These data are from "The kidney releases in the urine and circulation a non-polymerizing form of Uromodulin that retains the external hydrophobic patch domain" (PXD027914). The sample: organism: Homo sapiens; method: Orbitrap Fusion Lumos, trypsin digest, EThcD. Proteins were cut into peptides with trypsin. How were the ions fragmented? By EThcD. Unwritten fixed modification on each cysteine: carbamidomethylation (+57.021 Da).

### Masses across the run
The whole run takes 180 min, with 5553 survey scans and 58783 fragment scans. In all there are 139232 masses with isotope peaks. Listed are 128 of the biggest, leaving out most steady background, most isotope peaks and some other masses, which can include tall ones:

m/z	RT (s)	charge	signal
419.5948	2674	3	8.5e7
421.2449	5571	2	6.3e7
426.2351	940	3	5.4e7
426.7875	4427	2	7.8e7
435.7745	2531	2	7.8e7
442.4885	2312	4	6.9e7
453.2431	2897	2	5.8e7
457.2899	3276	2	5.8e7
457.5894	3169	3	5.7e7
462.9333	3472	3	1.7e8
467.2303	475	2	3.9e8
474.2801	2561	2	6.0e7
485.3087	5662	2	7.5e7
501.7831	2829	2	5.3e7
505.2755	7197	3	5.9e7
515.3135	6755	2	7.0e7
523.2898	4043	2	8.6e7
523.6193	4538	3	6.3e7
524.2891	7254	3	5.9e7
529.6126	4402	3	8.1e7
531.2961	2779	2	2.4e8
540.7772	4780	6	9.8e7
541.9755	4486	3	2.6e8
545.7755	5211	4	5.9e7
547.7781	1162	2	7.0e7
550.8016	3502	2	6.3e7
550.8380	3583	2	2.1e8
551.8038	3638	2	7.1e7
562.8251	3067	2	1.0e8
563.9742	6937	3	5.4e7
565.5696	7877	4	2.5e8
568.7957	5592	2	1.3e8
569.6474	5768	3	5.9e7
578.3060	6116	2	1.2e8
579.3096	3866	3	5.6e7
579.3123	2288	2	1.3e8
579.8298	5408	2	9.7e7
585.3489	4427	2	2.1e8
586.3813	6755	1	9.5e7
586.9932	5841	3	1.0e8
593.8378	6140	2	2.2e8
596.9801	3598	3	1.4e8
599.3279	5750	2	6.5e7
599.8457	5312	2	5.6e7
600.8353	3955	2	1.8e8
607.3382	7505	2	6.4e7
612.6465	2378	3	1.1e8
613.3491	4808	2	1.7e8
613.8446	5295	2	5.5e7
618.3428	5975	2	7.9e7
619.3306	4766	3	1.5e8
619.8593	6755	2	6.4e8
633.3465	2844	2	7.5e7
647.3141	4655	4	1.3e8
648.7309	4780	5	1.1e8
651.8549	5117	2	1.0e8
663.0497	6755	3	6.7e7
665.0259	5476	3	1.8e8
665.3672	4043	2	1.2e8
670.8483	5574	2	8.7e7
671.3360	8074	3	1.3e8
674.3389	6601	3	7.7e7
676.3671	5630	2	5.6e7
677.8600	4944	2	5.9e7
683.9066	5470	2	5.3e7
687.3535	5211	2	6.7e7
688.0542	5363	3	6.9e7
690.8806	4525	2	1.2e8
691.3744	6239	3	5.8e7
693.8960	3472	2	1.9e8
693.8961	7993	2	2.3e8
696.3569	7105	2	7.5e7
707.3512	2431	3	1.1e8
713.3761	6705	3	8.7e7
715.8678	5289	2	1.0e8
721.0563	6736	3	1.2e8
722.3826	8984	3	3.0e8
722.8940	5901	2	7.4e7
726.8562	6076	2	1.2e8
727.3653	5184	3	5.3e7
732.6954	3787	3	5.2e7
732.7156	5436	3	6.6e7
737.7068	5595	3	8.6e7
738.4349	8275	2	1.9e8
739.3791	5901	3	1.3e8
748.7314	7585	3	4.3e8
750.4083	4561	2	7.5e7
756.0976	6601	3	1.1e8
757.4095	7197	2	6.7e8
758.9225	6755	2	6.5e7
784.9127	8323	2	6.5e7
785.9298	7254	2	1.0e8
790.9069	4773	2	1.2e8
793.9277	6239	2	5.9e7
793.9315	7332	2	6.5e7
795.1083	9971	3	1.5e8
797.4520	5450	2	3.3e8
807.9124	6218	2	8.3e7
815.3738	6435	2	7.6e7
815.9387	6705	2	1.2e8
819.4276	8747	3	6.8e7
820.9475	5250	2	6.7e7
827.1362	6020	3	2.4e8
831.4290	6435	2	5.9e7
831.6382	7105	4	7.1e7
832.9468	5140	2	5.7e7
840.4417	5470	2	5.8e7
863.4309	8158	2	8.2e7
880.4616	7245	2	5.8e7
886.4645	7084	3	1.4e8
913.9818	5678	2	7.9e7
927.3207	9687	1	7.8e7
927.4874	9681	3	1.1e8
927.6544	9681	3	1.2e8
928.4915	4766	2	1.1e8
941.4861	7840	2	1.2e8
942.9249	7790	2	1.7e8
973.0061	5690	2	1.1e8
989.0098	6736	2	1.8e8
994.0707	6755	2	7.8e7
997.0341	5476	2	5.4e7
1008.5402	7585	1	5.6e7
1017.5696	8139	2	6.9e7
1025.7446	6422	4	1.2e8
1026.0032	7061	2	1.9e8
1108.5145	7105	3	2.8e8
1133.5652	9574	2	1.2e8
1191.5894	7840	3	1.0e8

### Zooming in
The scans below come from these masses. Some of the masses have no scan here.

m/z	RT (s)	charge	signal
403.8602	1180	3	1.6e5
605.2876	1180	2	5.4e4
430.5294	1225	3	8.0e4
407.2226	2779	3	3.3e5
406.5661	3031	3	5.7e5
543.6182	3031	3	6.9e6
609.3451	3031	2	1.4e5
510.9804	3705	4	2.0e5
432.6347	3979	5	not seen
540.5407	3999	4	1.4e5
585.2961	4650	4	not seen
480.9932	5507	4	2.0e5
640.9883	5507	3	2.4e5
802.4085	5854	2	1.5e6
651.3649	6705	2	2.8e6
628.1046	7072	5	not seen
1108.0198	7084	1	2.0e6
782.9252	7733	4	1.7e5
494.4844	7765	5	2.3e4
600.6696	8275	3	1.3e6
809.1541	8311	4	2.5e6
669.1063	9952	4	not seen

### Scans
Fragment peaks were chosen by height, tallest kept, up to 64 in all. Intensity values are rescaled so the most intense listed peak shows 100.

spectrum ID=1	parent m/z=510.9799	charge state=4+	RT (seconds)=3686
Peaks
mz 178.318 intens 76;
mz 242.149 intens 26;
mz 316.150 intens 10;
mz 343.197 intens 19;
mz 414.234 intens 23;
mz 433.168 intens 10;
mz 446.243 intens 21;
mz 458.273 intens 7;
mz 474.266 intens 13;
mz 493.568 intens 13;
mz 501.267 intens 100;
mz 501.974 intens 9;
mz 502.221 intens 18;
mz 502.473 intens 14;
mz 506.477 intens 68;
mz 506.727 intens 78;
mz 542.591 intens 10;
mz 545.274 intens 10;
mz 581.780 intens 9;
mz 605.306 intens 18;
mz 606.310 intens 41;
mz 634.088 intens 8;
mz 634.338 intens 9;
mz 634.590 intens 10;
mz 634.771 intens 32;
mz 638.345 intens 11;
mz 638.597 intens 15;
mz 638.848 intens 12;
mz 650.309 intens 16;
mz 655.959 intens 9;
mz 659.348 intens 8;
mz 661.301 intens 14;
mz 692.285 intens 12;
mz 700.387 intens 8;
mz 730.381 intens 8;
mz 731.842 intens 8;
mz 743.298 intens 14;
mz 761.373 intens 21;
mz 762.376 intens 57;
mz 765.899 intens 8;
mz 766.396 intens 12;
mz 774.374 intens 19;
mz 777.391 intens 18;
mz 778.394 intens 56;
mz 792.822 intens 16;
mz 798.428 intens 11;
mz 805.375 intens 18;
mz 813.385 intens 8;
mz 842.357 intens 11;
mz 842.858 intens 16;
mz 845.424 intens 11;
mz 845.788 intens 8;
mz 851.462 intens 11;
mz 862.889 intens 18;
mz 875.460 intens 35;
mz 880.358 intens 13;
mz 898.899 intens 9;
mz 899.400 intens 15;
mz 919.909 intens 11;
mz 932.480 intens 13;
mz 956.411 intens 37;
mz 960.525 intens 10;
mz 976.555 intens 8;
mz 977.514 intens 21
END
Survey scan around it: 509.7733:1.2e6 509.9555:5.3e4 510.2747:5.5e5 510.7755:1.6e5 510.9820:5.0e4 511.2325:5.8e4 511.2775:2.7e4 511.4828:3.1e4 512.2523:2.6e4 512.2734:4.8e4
Fragment annotation:
y12³⁺ 493.568
y13²⁺ 813.385
y13³⁺ 542.591
z4 458.273
z6 659.348
z7 774.374
z10²⁺ 581.780
z11²⁺ 650.309
z12²⁺ 731.842
z13²⁺ 805.375
z14²⁺ 862.889
z15²⁺ 919.909
c4 433.168
c6 743.298
c7 880.358
c10²⁺ 634.771
c11²⁺ 692.285
c13²⁺ 792.822
c14²⁺ 842.357
c15²⁺ 898.899
c16²⁺ 956.411
precursor-H2O⁴⁺ 506.477
precursor-NH3⁴⁺ 506.727
c14²⁺ M+1 842.858
c15²⁺ M+1 899.400
Candidates, best first:
1. EGNDFYHEMKDSNVLDK (firm)
Further peaks fit a co-eluting peptide: AGLTAMDALR, charge 2, m/z 509.77; its peaks: b3 242.149, b4 343.197, b5 414.234, y4 474.266, b6 545.274, y5 605.306, y7 777.391

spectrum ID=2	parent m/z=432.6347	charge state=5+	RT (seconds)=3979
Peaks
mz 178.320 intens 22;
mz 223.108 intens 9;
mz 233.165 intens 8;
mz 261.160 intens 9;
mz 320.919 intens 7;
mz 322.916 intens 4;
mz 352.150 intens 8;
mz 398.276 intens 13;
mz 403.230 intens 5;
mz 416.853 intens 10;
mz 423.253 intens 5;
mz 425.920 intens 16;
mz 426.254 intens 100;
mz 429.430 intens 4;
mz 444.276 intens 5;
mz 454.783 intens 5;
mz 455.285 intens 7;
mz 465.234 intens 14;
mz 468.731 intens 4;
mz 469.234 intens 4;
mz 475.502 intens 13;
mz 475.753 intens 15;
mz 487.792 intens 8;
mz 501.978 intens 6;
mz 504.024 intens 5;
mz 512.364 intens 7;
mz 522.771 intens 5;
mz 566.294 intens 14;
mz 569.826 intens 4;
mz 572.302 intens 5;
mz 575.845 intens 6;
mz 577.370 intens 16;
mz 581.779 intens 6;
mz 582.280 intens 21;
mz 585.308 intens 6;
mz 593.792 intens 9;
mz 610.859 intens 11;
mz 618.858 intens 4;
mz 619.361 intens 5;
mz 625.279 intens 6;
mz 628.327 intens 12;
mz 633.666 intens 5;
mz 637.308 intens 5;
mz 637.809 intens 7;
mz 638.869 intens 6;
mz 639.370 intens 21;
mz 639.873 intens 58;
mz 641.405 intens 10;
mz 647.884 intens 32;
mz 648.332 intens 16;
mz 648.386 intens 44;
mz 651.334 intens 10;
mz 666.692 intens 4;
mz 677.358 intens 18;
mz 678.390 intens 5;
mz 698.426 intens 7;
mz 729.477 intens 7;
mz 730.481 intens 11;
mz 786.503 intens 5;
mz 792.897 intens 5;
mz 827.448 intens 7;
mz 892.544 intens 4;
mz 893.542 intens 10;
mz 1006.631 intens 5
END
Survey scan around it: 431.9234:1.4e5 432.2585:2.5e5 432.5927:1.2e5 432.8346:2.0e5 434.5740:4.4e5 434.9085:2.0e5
Fragment annotation:
y17³⁺ 633.666
z10²⁺ 593.792
z11²⁺ 637.308
z17³⁺ 628.327
b2 261.160
c5 577.370
c8²⁺ 444.276
c9²⁺ 487.792
c11²⁺ 618.858
c16³⁺ 585.308
c18³⁺ 677.358
a2 233.165
c11²⁺ M+1 619.361
z11²⁺ M+1 637.809
Candidates, best first:
1. FLSVLRPGSYVAHDHGIYK (good)

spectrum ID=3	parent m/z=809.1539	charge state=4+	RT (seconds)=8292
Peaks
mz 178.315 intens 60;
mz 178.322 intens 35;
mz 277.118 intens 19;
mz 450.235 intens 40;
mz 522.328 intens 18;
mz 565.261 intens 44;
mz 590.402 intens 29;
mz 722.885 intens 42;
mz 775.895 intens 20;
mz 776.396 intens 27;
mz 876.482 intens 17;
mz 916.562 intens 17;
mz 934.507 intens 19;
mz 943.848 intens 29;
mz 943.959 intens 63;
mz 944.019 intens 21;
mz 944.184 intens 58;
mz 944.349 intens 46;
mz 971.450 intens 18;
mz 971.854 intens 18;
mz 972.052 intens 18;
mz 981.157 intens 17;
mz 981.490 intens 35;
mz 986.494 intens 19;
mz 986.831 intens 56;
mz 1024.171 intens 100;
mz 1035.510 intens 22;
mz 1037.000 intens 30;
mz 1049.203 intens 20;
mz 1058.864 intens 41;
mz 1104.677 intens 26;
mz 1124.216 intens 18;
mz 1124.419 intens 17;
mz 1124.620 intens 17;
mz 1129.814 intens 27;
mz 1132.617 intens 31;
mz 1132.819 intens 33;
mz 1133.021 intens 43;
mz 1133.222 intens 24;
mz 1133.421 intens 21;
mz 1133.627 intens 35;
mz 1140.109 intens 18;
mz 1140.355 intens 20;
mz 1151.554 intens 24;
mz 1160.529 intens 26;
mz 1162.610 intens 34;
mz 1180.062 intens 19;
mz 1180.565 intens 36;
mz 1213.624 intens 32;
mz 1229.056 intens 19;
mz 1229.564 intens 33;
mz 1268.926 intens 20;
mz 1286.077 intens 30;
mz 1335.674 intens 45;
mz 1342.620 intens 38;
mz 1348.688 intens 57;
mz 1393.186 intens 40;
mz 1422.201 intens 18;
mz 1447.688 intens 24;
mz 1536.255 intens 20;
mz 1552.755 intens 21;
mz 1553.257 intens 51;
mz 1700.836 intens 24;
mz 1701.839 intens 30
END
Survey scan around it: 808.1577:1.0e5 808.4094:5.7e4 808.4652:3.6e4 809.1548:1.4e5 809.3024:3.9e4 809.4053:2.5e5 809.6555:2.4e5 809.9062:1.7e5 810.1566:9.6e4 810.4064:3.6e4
Fragment annotation:
y13²⁺ 775.895
y27³⁺ 986.494
z16²⁺ 943.959
z17²⁺ 1037.000
z20²⁺ 1151.554
z21²⁺ 1180.062
z24²⁺ 1335.674
z25²⁺ 1393.186
z27³⁺ 981.157
z28³⁺ 1024.171
b2 277.118
c4 450.235
c5 565.261
c8 876.482
c12 1162.610
c13 1348.688
c16 1700.836
c21²⁺ 1160.529
c22²⁺ 1229.056
c23²⁺ 1286.077
c24²⁺ 1342.620
c26²⁺ 1447.688
c28²⁺ 1552.755
c28³⁺ 1035.510
z8+H 916.562
y13²⁺ M+1 776.396
z27³⁺ M+1 981.490
y27³⁺ M+1 986.831
z21²⁺ M+1 1180.565
c22²⁺ M+1 1229.564
c28²⁺ M+1 1553.257
c16 M+1 1701.839
Candidates, best first:
1. FEVGDLVVGATGWQSHCICEGHNLIPLPK (firm)

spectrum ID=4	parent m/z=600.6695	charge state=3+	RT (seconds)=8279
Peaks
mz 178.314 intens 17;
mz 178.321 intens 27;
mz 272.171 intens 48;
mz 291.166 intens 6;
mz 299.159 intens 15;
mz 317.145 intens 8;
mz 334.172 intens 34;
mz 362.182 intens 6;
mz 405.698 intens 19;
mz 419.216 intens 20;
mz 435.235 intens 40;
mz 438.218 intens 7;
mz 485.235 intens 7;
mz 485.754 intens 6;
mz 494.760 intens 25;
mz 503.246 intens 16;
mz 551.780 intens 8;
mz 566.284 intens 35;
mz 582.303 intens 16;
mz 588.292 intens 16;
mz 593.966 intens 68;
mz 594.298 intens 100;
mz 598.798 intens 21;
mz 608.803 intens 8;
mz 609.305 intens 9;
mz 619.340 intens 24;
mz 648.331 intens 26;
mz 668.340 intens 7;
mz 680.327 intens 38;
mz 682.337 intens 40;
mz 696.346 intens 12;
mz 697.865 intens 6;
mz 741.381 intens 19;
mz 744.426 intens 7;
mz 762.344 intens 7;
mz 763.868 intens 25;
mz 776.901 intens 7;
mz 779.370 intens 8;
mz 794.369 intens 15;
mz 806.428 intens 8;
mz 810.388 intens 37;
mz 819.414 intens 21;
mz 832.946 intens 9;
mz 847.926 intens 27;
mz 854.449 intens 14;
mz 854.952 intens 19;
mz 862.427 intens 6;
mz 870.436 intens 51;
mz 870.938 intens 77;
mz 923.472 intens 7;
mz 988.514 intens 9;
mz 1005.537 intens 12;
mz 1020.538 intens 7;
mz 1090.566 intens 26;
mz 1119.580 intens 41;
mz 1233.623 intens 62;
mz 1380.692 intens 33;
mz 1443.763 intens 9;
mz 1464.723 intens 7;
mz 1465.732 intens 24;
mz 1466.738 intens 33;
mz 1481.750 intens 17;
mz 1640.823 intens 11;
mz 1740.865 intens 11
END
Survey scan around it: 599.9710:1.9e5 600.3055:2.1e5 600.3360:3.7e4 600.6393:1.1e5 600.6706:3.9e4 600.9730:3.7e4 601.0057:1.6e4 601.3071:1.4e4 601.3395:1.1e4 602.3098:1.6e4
Fragment annotation: -
Candidates, best first: unknown

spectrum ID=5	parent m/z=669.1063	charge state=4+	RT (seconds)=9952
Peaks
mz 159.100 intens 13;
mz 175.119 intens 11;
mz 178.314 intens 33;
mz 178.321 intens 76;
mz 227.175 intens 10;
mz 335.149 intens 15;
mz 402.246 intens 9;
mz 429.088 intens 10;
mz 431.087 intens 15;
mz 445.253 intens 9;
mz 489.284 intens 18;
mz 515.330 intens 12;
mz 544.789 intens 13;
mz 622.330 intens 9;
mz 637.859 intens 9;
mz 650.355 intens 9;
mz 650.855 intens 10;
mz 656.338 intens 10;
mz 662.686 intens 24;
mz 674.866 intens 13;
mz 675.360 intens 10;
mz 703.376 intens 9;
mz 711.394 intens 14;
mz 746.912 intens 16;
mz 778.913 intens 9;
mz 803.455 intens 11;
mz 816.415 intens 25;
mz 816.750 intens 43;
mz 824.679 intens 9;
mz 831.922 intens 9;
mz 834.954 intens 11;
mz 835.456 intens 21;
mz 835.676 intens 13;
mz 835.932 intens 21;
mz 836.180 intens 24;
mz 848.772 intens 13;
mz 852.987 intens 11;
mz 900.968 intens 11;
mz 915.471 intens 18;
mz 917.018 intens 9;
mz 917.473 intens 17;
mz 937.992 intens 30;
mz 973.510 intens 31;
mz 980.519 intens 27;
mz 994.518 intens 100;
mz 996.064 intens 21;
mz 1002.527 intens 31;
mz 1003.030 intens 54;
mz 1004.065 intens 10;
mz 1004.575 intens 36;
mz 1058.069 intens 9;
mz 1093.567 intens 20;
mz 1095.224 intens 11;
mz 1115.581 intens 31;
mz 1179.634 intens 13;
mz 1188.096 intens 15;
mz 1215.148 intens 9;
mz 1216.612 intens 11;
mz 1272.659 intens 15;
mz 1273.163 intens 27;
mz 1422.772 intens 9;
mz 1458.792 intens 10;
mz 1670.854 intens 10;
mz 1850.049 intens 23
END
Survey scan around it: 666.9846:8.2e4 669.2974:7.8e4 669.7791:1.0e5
Fragment annotation:
y17²⁺ 937.992
y18²⁺ 994.518
y23³⁺ 816.415
z4 445.253
z10²⁺ 544.789
z20²⁺ 1093.567
b2 227.175
c5 489.284
c7 703.376
c20²⁺ 1058.069
c21²⁺ 1115.581
c22²⁺ 1179.634
c23²⁺ 1215.148
c24²⁺ 1272.659
c24³⁺ 848.772
y8-NH3 915.471
y11-NH3 1216.612
b14-H2O 1422.772
y23³⁺ M+1 816.750
c24²⁺ M+1 1273.163
Candidates, best first:
1. ILGMGDVLSLIEQAEATLDKDKADK (good)

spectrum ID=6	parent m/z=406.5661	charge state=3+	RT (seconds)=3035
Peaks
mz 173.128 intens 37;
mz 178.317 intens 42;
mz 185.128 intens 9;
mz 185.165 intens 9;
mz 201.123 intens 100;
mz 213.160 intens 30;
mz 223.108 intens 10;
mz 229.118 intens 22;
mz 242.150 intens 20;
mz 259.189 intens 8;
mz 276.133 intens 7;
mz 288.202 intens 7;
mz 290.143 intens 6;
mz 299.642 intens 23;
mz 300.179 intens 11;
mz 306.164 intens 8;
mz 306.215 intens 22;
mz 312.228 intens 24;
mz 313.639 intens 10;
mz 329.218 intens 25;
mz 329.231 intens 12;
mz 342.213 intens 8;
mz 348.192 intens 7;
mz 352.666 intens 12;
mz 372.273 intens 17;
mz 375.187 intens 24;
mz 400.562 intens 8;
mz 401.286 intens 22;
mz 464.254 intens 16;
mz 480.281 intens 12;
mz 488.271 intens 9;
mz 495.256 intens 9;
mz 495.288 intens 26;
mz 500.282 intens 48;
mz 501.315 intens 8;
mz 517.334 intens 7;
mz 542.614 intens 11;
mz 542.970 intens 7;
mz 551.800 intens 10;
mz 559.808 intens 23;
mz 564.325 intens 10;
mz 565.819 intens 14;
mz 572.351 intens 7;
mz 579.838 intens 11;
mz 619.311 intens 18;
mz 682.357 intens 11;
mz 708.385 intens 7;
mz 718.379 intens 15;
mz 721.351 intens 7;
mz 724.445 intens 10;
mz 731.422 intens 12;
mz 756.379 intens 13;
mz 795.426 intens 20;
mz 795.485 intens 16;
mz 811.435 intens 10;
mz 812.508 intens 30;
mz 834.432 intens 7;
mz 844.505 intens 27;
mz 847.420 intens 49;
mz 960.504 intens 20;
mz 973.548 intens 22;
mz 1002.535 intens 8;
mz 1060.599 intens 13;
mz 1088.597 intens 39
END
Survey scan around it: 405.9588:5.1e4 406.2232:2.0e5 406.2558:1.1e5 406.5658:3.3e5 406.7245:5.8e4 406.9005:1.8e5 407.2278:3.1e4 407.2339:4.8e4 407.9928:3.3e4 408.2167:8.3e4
Fragment annotation:
y4 517.334
y8²⁺ 495.288
y9²⁺ 559.808
z2 259.189
z3 372.273
z4 501.315
z6 731.422
z7 844.505
z8 973.548
z9²⁺ 551.800
b2 229.118
c3 375.187
c4 488.271
c5 619.311
c6 718.379
c7 847.420
c8 960.504
c9 1088.597
a2 201.123
precursor-H2O³⁺ 400.562
Candidates, best first:
1. VEELMVELKK (firm)

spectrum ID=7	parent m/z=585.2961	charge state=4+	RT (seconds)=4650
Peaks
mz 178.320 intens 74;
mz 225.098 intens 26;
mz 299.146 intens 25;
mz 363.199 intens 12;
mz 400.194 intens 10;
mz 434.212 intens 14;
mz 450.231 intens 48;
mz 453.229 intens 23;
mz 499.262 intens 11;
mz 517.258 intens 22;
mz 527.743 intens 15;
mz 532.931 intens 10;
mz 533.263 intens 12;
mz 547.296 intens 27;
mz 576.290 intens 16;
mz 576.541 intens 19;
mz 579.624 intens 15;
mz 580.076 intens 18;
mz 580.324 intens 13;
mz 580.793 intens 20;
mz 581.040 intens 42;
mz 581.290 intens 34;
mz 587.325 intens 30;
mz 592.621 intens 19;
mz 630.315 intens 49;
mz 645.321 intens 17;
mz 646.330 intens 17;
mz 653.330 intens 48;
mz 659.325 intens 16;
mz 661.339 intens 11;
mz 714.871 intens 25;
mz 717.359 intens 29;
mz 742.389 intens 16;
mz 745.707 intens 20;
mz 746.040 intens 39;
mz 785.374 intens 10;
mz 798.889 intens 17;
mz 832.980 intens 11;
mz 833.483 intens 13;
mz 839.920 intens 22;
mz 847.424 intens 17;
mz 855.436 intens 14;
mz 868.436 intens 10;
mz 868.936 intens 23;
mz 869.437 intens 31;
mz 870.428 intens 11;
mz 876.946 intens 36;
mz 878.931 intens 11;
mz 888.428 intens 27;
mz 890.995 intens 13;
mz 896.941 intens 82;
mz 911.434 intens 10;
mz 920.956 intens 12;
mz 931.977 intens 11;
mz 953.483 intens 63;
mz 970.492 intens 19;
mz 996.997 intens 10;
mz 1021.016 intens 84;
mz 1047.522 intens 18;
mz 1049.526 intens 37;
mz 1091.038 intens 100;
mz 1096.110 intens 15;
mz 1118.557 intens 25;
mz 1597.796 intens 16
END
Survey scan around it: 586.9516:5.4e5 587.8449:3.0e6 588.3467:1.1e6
Fragment annotation:
y3 363.199
y4 450.231
y12²⁺ 653.330
y13²⁺ 717.359
y14²⁺ 798.889
y14³⁺ 532.931
y15²⁺ 855.436
z4 434.212
z5 547.296
z6 661.339
z8 911.434
z12²⁺ 645.321
z15²⁺ 847.424
z16²⁺ 920.956
z17²⁺ 970.492
z18²⁺ 1021.016
z19²⁺ 1049.526
z20³⁺ 745.707
b2 225.098
b7 742.389
b8²⁺ 453.229
b9²⁺ 517.258
b16²⁺ 888.428
b16³⁺ 592.621
b17³⁺ 630.315
b18³⁺ 659.325
c3 299.146
c4 400.194
c5 499.262
c6 646.330
c13²⁺ 714.871
c15²⁺ 839.920
c16²⁺ 896.941
c17²⁺ 953.483
c18²⁺ 996.997
c19²⁺ 1047.522
c20²⁺ 1091.038
precursor-H2O⁴⁺ 580.793
precursor-NH3⁴⁺ 581.040
y14³⁺ M+1 533.263
precursor-NH3⁴⁺ M+1 581.290
z20³⁺ M+1 746.040
Candidates, best first:
1. SHGTVFLYQGIAHSYNISTSR (speculative)
2. SHGTVFLYQGLAHSYNLSTSR (speculative)
3. SHGTVFLYQGLAHSYNISTSR (speculative)

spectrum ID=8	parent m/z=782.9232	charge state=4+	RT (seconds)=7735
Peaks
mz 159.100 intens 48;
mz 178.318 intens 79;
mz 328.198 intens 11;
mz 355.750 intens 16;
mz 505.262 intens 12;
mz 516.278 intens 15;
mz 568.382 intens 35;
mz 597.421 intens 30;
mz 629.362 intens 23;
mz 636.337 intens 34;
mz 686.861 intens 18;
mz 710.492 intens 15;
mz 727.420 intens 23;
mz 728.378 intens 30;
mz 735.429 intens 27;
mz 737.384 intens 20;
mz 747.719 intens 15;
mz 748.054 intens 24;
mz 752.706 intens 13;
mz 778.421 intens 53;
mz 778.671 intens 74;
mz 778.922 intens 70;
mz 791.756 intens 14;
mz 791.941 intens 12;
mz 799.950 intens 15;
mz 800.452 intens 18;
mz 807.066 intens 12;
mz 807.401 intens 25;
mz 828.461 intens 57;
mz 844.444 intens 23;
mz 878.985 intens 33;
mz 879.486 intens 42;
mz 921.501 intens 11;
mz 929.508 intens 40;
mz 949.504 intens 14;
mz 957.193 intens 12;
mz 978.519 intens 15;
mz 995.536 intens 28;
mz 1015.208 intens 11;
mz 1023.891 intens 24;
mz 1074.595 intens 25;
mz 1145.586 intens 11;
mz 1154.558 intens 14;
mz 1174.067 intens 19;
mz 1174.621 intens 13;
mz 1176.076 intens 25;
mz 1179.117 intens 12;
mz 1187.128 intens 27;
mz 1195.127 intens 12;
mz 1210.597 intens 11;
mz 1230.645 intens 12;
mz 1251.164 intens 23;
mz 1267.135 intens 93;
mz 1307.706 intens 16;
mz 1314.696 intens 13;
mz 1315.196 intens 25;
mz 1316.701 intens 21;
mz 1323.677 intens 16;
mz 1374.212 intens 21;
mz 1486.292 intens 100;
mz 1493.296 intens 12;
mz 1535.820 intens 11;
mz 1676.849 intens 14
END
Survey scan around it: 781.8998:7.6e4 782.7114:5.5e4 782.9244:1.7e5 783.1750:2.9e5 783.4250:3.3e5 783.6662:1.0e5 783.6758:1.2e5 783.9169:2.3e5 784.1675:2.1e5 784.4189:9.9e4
Fragment annotation:
y6 710.492
y6²⁺ 355.750
y13²⁺ 735.429
y14²⁺ 799.950
y15²⁺ 828.461
y16²⁺ 878.985
y17²⁺ 929.508
z1 159.100
z5 597.421
z13²⁺ 727.420
z14²⁺ 791.941
z17²⁺ 921.501
z23²⁺ 1251.164
z24²⁺ 1307.706
z27³⁺ 957.193
z28³⁺ 995.536
b13²⁺ 636.337
b14²⁺ 686.861
b15²⁺ 737.384
b24³⁺ 807.066
c6 516.278
c7 629.362
c11 1074.595
c17 1676.849
c23²⁺ 1154.558
c25²⁺ 1267.135
c26²⁺ 1323.677
c29²⁺ 1486.292
b15-H2O²⁺ 728.378
precursor-H2O⁴⁺ 778.421
precursor-NH3⁴⁺ 778.671
precursor-NH3⁴⁺ M+1 778.922
y14²⁺ M+1 800.452
b24³⁺ M+1 807.401
y16²⁺ M+1 879.486
Candidates, best first:
1. AGDIAALIGM(+15.99)KDVTTGETLCDAAKPIILVR (firm)

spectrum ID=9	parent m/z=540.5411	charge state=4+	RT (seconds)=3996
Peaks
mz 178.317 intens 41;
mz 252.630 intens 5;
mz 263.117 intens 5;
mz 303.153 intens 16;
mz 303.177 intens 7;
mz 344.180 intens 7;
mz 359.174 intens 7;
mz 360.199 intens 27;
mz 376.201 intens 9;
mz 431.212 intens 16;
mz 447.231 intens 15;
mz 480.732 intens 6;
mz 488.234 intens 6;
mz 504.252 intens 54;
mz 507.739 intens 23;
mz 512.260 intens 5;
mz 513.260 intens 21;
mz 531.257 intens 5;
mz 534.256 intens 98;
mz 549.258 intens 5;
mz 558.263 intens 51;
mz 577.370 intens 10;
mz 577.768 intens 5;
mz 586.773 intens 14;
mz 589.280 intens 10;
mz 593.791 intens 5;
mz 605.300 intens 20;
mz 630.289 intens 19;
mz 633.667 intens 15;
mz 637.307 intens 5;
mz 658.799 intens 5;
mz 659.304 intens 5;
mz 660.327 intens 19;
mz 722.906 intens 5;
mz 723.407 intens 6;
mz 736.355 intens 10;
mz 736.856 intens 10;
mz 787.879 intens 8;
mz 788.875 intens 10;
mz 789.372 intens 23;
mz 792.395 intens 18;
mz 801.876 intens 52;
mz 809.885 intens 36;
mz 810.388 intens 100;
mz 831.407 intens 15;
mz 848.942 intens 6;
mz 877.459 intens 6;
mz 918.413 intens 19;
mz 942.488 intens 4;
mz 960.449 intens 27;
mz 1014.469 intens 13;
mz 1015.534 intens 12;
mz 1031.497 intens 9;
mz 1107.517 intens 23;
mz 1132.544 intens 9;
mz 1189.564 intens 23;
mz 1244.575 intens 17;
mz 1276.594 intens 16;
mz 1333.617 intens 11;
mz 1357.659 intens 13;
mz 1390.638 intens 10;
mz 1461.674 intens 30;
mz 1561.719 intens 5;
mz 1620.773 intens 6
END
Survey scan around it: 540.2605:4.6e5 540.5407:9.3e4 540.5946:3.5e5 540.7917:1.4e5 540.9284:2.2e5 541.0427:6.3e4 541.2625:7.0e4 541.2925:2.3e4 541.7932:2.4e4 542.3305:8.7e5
Same neutral mass as scan 2, in a different charge state and at about the same time. Shared peaks include scan 2's c5, y17³⁺, z10²⁺ and z11²⁺.
Fragment annotation:
y17³⁺ 633.667
z9²⁺ 512.260
z10²⁺ 593.791
z11²⁺ 637.307
z14²⁺ 792.395
c5 577.370
c13²⁺ 722.906
c15²⁺ 848.942
c16²⁺ 877.459
c18²⁺ 1015.534
c13²⁺ M+1 723.407
Candidates, best first:
1. FLSVLRPGSYVAHDHGIYK (good)
Further peaks fit a co-eluting peptide: MNLHFEELTGSGGAR, charge 3, m/z 540.26; its peaks: y3 303.177, b3 359.174, y4 360.199, y5 447.231, y6 504.252, y7 605.300, b8 1014.469

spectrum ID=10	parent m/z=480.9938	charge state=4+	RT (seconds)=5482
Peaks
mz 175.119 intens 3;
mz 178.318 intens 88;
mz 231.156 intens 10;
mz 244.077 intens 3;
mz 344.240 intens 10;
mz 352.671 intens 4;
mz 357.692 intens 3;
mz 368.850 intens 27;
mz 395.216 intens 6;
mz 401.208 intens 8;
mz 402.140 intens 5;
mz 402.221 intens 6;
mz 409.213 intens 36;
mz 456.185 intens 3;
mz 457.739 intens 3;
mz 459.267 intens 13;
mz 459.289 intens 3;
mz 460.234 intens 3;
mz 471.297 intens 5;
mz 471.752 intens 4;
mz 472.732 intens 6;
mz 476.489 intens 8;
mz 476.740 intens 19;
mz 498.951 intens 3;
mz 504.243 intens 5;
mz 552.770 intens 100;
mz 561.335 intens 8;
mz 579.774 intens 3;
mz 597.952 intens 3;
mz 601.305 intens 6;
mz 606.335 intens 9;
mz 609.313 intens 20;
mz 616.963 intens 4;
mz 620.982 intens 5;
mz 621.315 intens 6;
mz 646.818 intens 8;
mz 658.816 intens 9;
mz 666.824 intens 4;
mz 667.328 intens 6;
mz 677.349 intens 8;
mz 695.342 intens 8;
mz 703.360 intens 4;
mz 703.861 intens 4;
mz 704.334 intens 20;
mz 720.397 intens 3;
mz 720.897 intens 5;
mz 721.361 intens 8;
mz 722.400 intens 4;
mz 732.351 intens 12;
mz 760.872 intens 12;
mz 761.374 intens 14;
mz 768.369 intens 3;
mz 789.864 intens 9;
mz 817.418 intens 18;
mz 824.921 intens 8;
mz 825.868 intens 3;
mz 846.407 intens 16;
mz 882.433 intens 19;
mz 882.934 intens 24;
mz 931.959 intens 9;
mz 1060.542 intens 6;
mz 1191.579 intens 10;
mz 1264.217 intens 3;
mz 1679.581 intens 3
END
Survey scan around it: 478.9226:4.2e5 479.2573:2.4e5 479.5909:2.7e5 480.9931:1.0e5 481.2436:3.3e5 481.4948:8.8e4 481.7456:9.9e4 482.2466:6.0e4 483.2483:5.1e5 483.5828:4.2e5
Fragment annotation:
y1 175.119
y8²⁺ 504.243
y9²⁺ 552.770
y9³⁺ 368.850
y10²⁺ 609.313
y11²⁺ 666.824
z3 402.221
z10²⁺ 601.305
z10³⁺ 401.208
z11²⁺ 658.816
z12²⁺ 732.351
z13²⁺ 789.864
z14²⁺ 846.407
b6 704.334
b6²⁺ 352.671
b7 817.418
b7²⁺ 409.213
b8²⁺ 457.739
c2 231.156
c3 344.240
c4 459.267
c5 606.335
c6 721.361
c9 1060.542
c10 1191.579
c11²⁺ 646.818
c12²⁺ 703.360
c13²⁺ 760.872
c14²⁺ 824.921
c15²⁺ 882.433
precursor-H2O⁴⁺ 476.489
precursor-NH3⁴⁺ 476.740
y11²⁺ M+1 667.328
c12²⁺ M+1 703.861
c13²⁺ M+1 761.374
c15²⁺ M+1 882.934
Candidates, best first:
1. GRLDFDLPEMTLDKDR (firm)

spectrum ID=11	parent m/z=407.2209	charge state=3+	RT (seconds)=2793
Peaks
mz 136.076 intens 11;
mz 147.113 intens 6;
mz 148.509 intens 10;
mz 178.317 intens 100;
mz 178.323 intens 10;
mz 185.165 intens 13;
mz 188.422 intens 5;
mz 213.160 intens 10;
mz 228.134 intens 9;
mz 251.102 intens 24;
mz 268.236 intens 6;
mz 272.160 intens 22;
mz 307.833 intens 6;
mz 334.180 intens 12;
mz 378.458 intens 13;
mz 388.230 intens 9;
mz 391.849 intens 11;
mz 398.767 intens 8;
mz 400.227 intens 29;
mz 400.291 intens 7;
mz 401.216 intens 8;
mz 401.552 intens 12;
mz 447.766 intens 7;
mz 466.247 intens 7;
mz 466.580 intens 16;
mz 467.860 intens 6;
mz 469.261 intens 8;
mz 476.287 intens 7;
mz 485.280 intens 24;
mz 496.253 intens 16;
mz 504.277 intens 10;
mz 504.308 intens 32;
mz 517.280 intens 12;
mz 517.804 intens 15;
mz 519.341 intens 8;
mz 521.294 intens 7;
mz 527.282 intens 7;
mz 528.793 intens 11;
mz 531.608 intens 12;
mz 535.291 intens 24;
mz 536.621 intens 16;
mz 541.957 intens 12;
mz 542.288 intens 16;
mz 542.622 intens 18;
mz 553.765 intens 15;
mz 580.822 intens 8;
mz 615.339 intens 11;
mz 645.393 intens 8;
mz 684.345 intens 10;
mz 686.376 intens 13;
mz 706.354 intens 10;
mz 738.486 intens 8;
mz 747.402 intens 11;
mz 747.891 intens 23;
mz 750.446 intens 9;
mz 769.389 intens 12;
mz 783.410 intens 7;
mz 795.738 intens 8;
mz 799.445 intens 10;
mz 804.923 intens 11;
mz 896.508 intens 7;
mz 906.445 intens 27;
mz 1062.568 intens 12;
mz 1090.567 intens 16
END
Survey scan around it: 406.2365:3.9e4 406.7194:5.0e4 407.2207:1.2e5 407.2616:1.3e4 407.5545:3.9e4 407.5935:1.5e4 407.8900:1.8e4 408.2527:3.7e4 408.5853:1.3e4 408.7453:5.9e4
Fragment annotation:
y1 147.113
y7 799.445
y7²⁺ 400.227
y9²⁺ 485.280
y10²⁺ 528.793
z5 615.339
z6 686.376
z8 896.508
b2 251.102
c5 535.291
c7 769.389
c8 906.445
c10 1090.567
precursor-H2O³⁺ 401.216
Imm-Y 136.076
Candidates, best first:
1. YSGLPAYHLAK (firm)

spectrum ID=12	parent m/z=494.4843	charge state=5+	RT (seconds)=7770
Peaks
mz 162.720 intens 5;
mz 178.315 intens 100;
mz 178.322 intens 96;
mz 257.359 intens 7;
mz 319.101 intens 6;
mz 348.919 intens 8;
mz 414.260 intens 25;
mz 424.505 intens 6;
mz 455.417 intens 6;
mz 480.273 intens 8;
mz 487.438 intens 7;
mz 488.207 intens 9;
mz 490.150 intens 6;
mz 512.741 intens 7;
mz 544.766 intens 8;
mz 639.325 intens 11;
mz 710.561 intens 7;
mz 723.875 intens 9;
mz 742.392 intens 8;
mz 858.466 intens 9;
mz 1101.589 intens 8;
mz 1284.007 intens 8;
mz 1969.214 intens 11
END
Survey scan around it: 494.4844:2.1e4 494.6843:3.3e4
Fragment annotation: -
Candidates, best first: unknown

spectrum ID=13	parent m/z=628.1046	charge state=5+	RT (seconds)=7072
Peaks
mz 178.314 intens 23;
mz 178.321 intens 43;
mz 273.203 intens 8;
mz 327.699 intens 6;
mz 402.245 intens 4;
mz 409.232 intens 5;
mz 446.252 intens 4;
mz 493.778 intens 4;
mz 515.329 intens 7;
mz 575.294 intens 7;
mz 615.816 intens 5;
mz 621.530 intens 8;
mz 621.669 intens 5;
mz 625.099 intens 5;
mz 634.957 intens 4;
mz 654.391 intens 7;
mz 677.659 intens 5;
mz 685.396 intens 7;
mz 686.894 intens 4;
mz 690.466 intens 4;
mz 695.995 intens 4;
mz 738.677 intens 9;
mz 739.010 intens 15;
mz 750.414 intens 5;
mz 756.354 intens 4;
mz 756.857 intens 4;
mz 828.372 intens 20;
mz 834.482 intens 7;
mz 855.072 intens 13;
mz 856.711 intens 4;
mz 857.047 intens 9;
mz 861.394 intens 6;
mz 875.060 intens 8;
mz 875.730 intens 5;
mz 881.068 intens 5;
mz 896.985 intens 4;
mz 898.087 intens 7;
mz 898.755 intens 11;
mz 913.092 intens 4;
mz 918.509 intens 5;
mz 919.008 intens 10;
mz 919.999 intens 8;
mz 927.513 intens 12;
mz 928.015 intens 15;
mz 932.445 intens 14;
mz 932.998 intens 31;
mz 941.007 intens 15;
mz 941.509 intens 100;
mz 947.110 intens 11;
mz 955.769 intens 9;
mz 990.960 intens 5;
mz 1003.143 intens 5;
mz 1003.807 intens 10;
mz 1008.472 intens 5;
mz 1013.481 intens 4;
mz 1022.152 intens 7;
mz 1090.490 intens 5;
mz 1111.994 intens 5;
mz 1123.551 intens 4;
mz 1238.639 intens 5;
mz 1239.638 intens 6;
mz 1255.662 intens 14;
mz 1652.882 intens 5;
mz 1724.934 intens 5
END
Fragment annotation:
y17³⁺ 677.659
y20³⁺ 828.372
y21³⁺ 861.394
z4 446.252
z5 575.294
z22³⁺ 875.060
z24³⁺ 955.769
b6 654.391
b6²⁺ 327.699
b7²⁺ 409.232
c2 273.203
c3 402.245
c4 515.329
c7 834.482
c9 1123.551
c15²⁺ 932.445
c18²⁺ 1111.994
c21³⁺ 855.072
c22³⁺ 898.087
c23³⁺ 947.110
c25³⁺ 1003.143
Candidates, best first:
1. VREIGVYCELHPFDMDEDAIREFAPK (good)

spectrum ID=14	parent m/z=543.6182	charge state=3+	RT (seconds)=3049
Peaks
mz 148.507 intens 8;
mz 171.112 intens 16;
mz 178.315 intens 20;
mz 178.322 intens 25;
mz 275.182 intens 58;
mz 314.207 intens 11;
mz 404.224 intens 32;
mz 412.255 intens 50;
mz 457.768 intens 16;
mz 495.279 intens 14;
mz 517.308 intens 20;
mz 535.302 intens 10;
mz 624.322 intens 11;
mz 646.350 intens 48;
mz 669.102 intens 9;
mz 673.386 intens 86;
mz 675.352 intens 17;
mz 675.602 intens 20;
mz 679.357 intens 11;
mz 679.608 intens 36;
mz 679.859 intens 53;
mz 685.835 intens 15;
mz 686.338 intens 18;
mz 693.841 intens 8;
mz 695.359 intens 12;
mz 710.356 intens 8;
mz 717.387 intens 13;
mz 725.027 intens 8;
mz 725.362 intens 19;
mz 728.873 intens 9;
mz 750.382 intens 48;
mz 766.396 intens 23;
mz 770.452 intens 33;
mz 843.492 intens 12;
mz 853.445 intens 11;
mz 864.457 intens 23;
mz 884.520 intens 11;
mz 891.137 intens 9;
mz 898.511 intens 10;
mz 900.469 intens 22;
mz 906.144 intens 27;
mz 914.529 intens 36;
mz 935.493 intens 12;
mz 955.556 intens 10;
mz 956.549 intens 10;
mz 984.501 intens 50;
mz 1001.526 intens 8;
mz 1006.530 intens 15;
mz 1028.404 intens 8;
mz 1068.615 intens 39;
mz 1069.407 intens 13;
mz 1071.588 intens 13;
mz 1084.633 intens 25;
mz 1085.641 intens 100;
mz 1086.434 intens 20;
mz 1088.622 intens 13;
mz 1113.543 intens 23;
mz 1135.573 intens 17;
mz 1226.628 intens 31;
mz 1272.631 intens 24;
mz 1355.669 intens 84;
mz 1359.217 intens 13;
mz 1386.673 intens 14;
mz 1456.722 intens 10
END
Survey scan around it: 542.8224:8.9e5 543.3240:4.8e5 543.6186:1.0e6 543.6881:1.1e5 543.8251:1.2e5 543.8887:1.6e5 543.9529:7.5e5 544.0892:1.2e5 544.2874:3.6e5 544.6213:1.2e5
Fragment annotation:
z4 495.279
z5 624.322
z6 695.359
z7 766.396
z9 984.501
z10 1113.543
z11 1226.628
z12 1355.669
z13 1456.722
c2 275.182
c3 404.224
c4 517.308
c5 646.350
c6 717.387
c7 864.457
c8 935.493
c9 1006.530
c10 1135.573
c11 1272.631
c12 1386.673
c12²⁺ 693.841
c13²⁺ 750.382
Candidates, best first:
1. RTELEAFAAEHNLK (tentative)
2. RTELEAFAAEHNIK (tentative)
Further peaks fit a co-eluting peptide: AVAGLPLGSTAK, charge 2, m/z 542.82; its peaks: b2 171.112, b5 412.255, y7 673.386, y9 843.492, y10 914.529

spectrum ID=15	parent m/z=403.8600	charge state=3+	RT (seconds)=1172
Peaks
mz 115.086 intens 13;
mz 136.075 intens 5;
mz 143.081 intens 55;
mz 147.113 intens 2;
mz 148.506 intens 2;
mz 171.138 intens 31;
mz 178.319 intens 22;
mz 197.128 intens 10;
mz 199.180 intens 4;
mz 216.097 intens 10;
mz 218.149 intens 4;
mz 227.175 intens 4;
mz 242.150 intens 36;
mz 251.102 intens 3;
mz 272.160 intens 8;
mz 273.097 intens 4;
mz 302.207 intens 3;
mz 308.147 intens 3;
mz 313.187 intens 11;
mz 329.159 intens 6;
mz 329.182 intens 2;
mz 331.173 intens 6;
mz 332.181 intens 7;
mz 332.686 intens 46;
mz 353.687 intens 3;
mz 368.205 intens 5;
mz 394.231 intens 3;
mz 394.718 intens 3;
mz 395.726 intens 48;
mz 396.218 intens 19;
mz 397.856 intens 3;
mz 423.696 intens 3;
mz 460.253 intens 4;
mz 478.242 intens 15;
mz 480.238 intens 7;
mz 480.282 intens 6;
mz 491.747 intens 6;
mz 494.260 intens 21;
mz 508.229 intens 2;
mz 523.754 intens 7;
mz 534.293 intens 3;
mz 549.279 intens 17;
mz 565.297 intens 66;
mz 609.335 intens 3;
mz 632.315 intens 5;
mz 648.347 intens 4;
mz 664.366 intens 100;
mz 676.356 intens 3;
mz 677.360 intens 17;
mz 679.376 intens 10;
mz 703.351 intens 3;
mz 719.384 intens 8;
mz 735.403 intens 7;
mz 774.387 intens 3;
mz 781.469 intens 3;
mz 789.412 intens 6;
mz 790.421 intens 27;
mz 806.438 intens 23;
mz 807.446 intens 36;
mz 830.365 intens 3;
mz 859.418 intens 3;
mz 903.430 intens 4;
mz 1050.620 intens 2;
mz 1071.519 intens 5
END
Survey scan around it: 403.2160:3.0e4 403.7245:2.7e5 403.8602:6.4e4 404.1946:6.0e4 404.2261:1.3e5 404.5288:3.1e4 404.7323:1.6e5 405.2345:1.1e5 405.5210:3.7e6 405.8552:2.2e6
Fragment annotation:
y8²⁺ 423.696
y9²⁺ 480.238
y10²⁺ 523.754
z3 308.147
z5 508.229
z8 830.365
b2 251.102
c5 632.315
c6 703.351
c7 774.387
c8 903.430
c10 1071.519
precursor-H2O³⁺ 397.856
Imm-Y 136.075
Candidates, best first:
1. YSLNHAAEAPH (good)
Further peaks fit a co-eluting peptide: AAVAFEAK, charge 2, m/z 403.72; its peaks: b2 143.081, y1 147.113, y2 218.149, b3 242.150, b4 313.187, b5 460.253, y4 494.260, y5 565.297, y6 664.366, y7 735.403

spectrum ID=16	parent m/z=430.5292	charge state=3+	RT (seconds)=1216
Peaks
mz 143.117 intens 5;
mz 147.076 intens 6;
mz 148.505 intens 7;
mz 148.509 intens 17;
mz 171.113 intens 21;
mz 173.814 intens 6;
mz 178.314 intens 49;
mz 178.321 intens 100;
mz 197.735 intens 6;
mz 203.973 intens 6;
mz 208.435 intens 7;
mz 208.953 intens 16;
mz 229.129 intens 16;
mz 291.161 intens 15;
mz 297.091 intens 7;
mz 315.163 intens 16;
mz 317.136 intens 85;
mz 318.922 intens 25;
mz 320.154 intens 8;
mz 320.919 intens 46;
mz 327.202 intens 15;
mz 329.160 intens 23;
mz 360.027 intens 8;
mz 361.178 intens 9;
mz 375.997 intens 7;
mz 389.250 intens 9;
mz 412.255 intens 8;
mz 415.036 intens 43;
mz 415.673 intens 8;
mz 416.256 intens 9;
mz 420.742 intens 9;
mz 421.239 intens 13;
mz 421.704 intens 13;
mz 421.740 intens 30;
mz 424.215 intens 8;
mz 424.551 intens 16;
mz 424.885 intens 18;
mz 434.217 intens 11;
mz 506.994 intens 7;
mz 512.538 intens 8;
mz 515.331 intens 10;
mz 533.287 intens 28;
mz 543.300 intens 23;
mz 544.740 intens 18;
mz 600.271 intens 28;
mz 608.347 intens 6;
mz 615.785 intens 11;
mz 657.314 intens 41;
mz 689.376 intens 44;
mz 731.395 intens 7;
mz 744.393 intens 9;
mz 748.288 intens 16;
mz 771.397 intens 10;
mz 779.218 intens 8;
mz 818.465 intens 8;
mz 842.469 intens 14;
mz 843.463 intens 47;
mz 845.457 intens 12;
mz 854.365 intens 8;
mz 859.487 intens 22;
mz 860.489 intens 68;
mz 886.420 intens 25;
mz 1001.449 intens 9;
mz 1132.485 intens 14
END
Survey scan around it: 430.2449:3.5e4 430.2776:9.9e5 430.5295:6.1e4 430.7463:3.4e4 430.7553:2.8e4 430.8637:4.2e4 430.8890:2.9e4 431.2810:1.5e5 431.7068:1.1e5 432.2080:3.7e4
Fragment annotation:
y5²⁺ 317.136
z6 748.288
z9²⁺ 544.740
b6 657.314
b6²⁺ 329.160
c5 543.300
c7 771.397
c8 886.420
c9 1001.449
c10 1132.485
b6-H2O²⁺ 320.154
Candidates, best first:
1. ANRPSMPDDMR (good)
Further peaks fit a co-eluting peptide: VAGVVMQR, charge 2, m/z 430.24; its peaks: b2 171.113, b4 327.202, y3 434.217, y4 533.287, y6 689.376

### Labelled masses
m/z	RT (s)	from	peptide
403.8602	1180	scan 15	YSLNHAAEAPH
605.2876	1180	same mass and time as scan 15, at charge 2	YSLNHAAEAPH
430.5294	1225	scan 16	ANRPSMPDDMR
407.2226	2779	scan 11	YSGLPAYHLAK
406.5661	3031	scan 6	VEELMVELKK
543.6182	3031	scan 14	RTELEAFAAEHNLK (I or L uncertain)
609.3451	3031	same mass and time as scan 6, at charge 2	VEELMVELKK
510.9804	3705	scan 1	EGNDFYHEMKDSNVLDK
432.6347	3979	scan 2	FLSVLRPGSYVAHDHGIYK
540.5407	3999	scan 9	FLSVLRPGSYVAHDHGIYK
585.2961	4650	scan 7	SHGTVFLYQGIAHSYNISTSR (I or L uncertain)
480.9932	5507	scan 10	GRLDFDLPEMTLDKDR
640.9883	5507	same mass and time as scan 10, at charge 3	GRLDFDLPEMTLDKDR
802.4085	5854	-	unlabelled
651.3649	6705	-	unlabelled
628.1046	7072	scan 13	VREIGVYCELHPFDMDEDAIREFAPK
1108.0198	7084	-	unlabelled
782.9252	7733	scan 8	AGDIAALIGM(+15.99)KDVTTGETLCDAAKPIILVR
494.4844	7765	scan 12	unlabelled
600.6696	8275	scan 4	unlabelled
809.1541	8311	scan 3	FEVGDLVVGATGWQSHCICEGHNLIPLPK
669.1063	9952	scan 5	ILGMGDVLSLIEQAEATLDKDKADK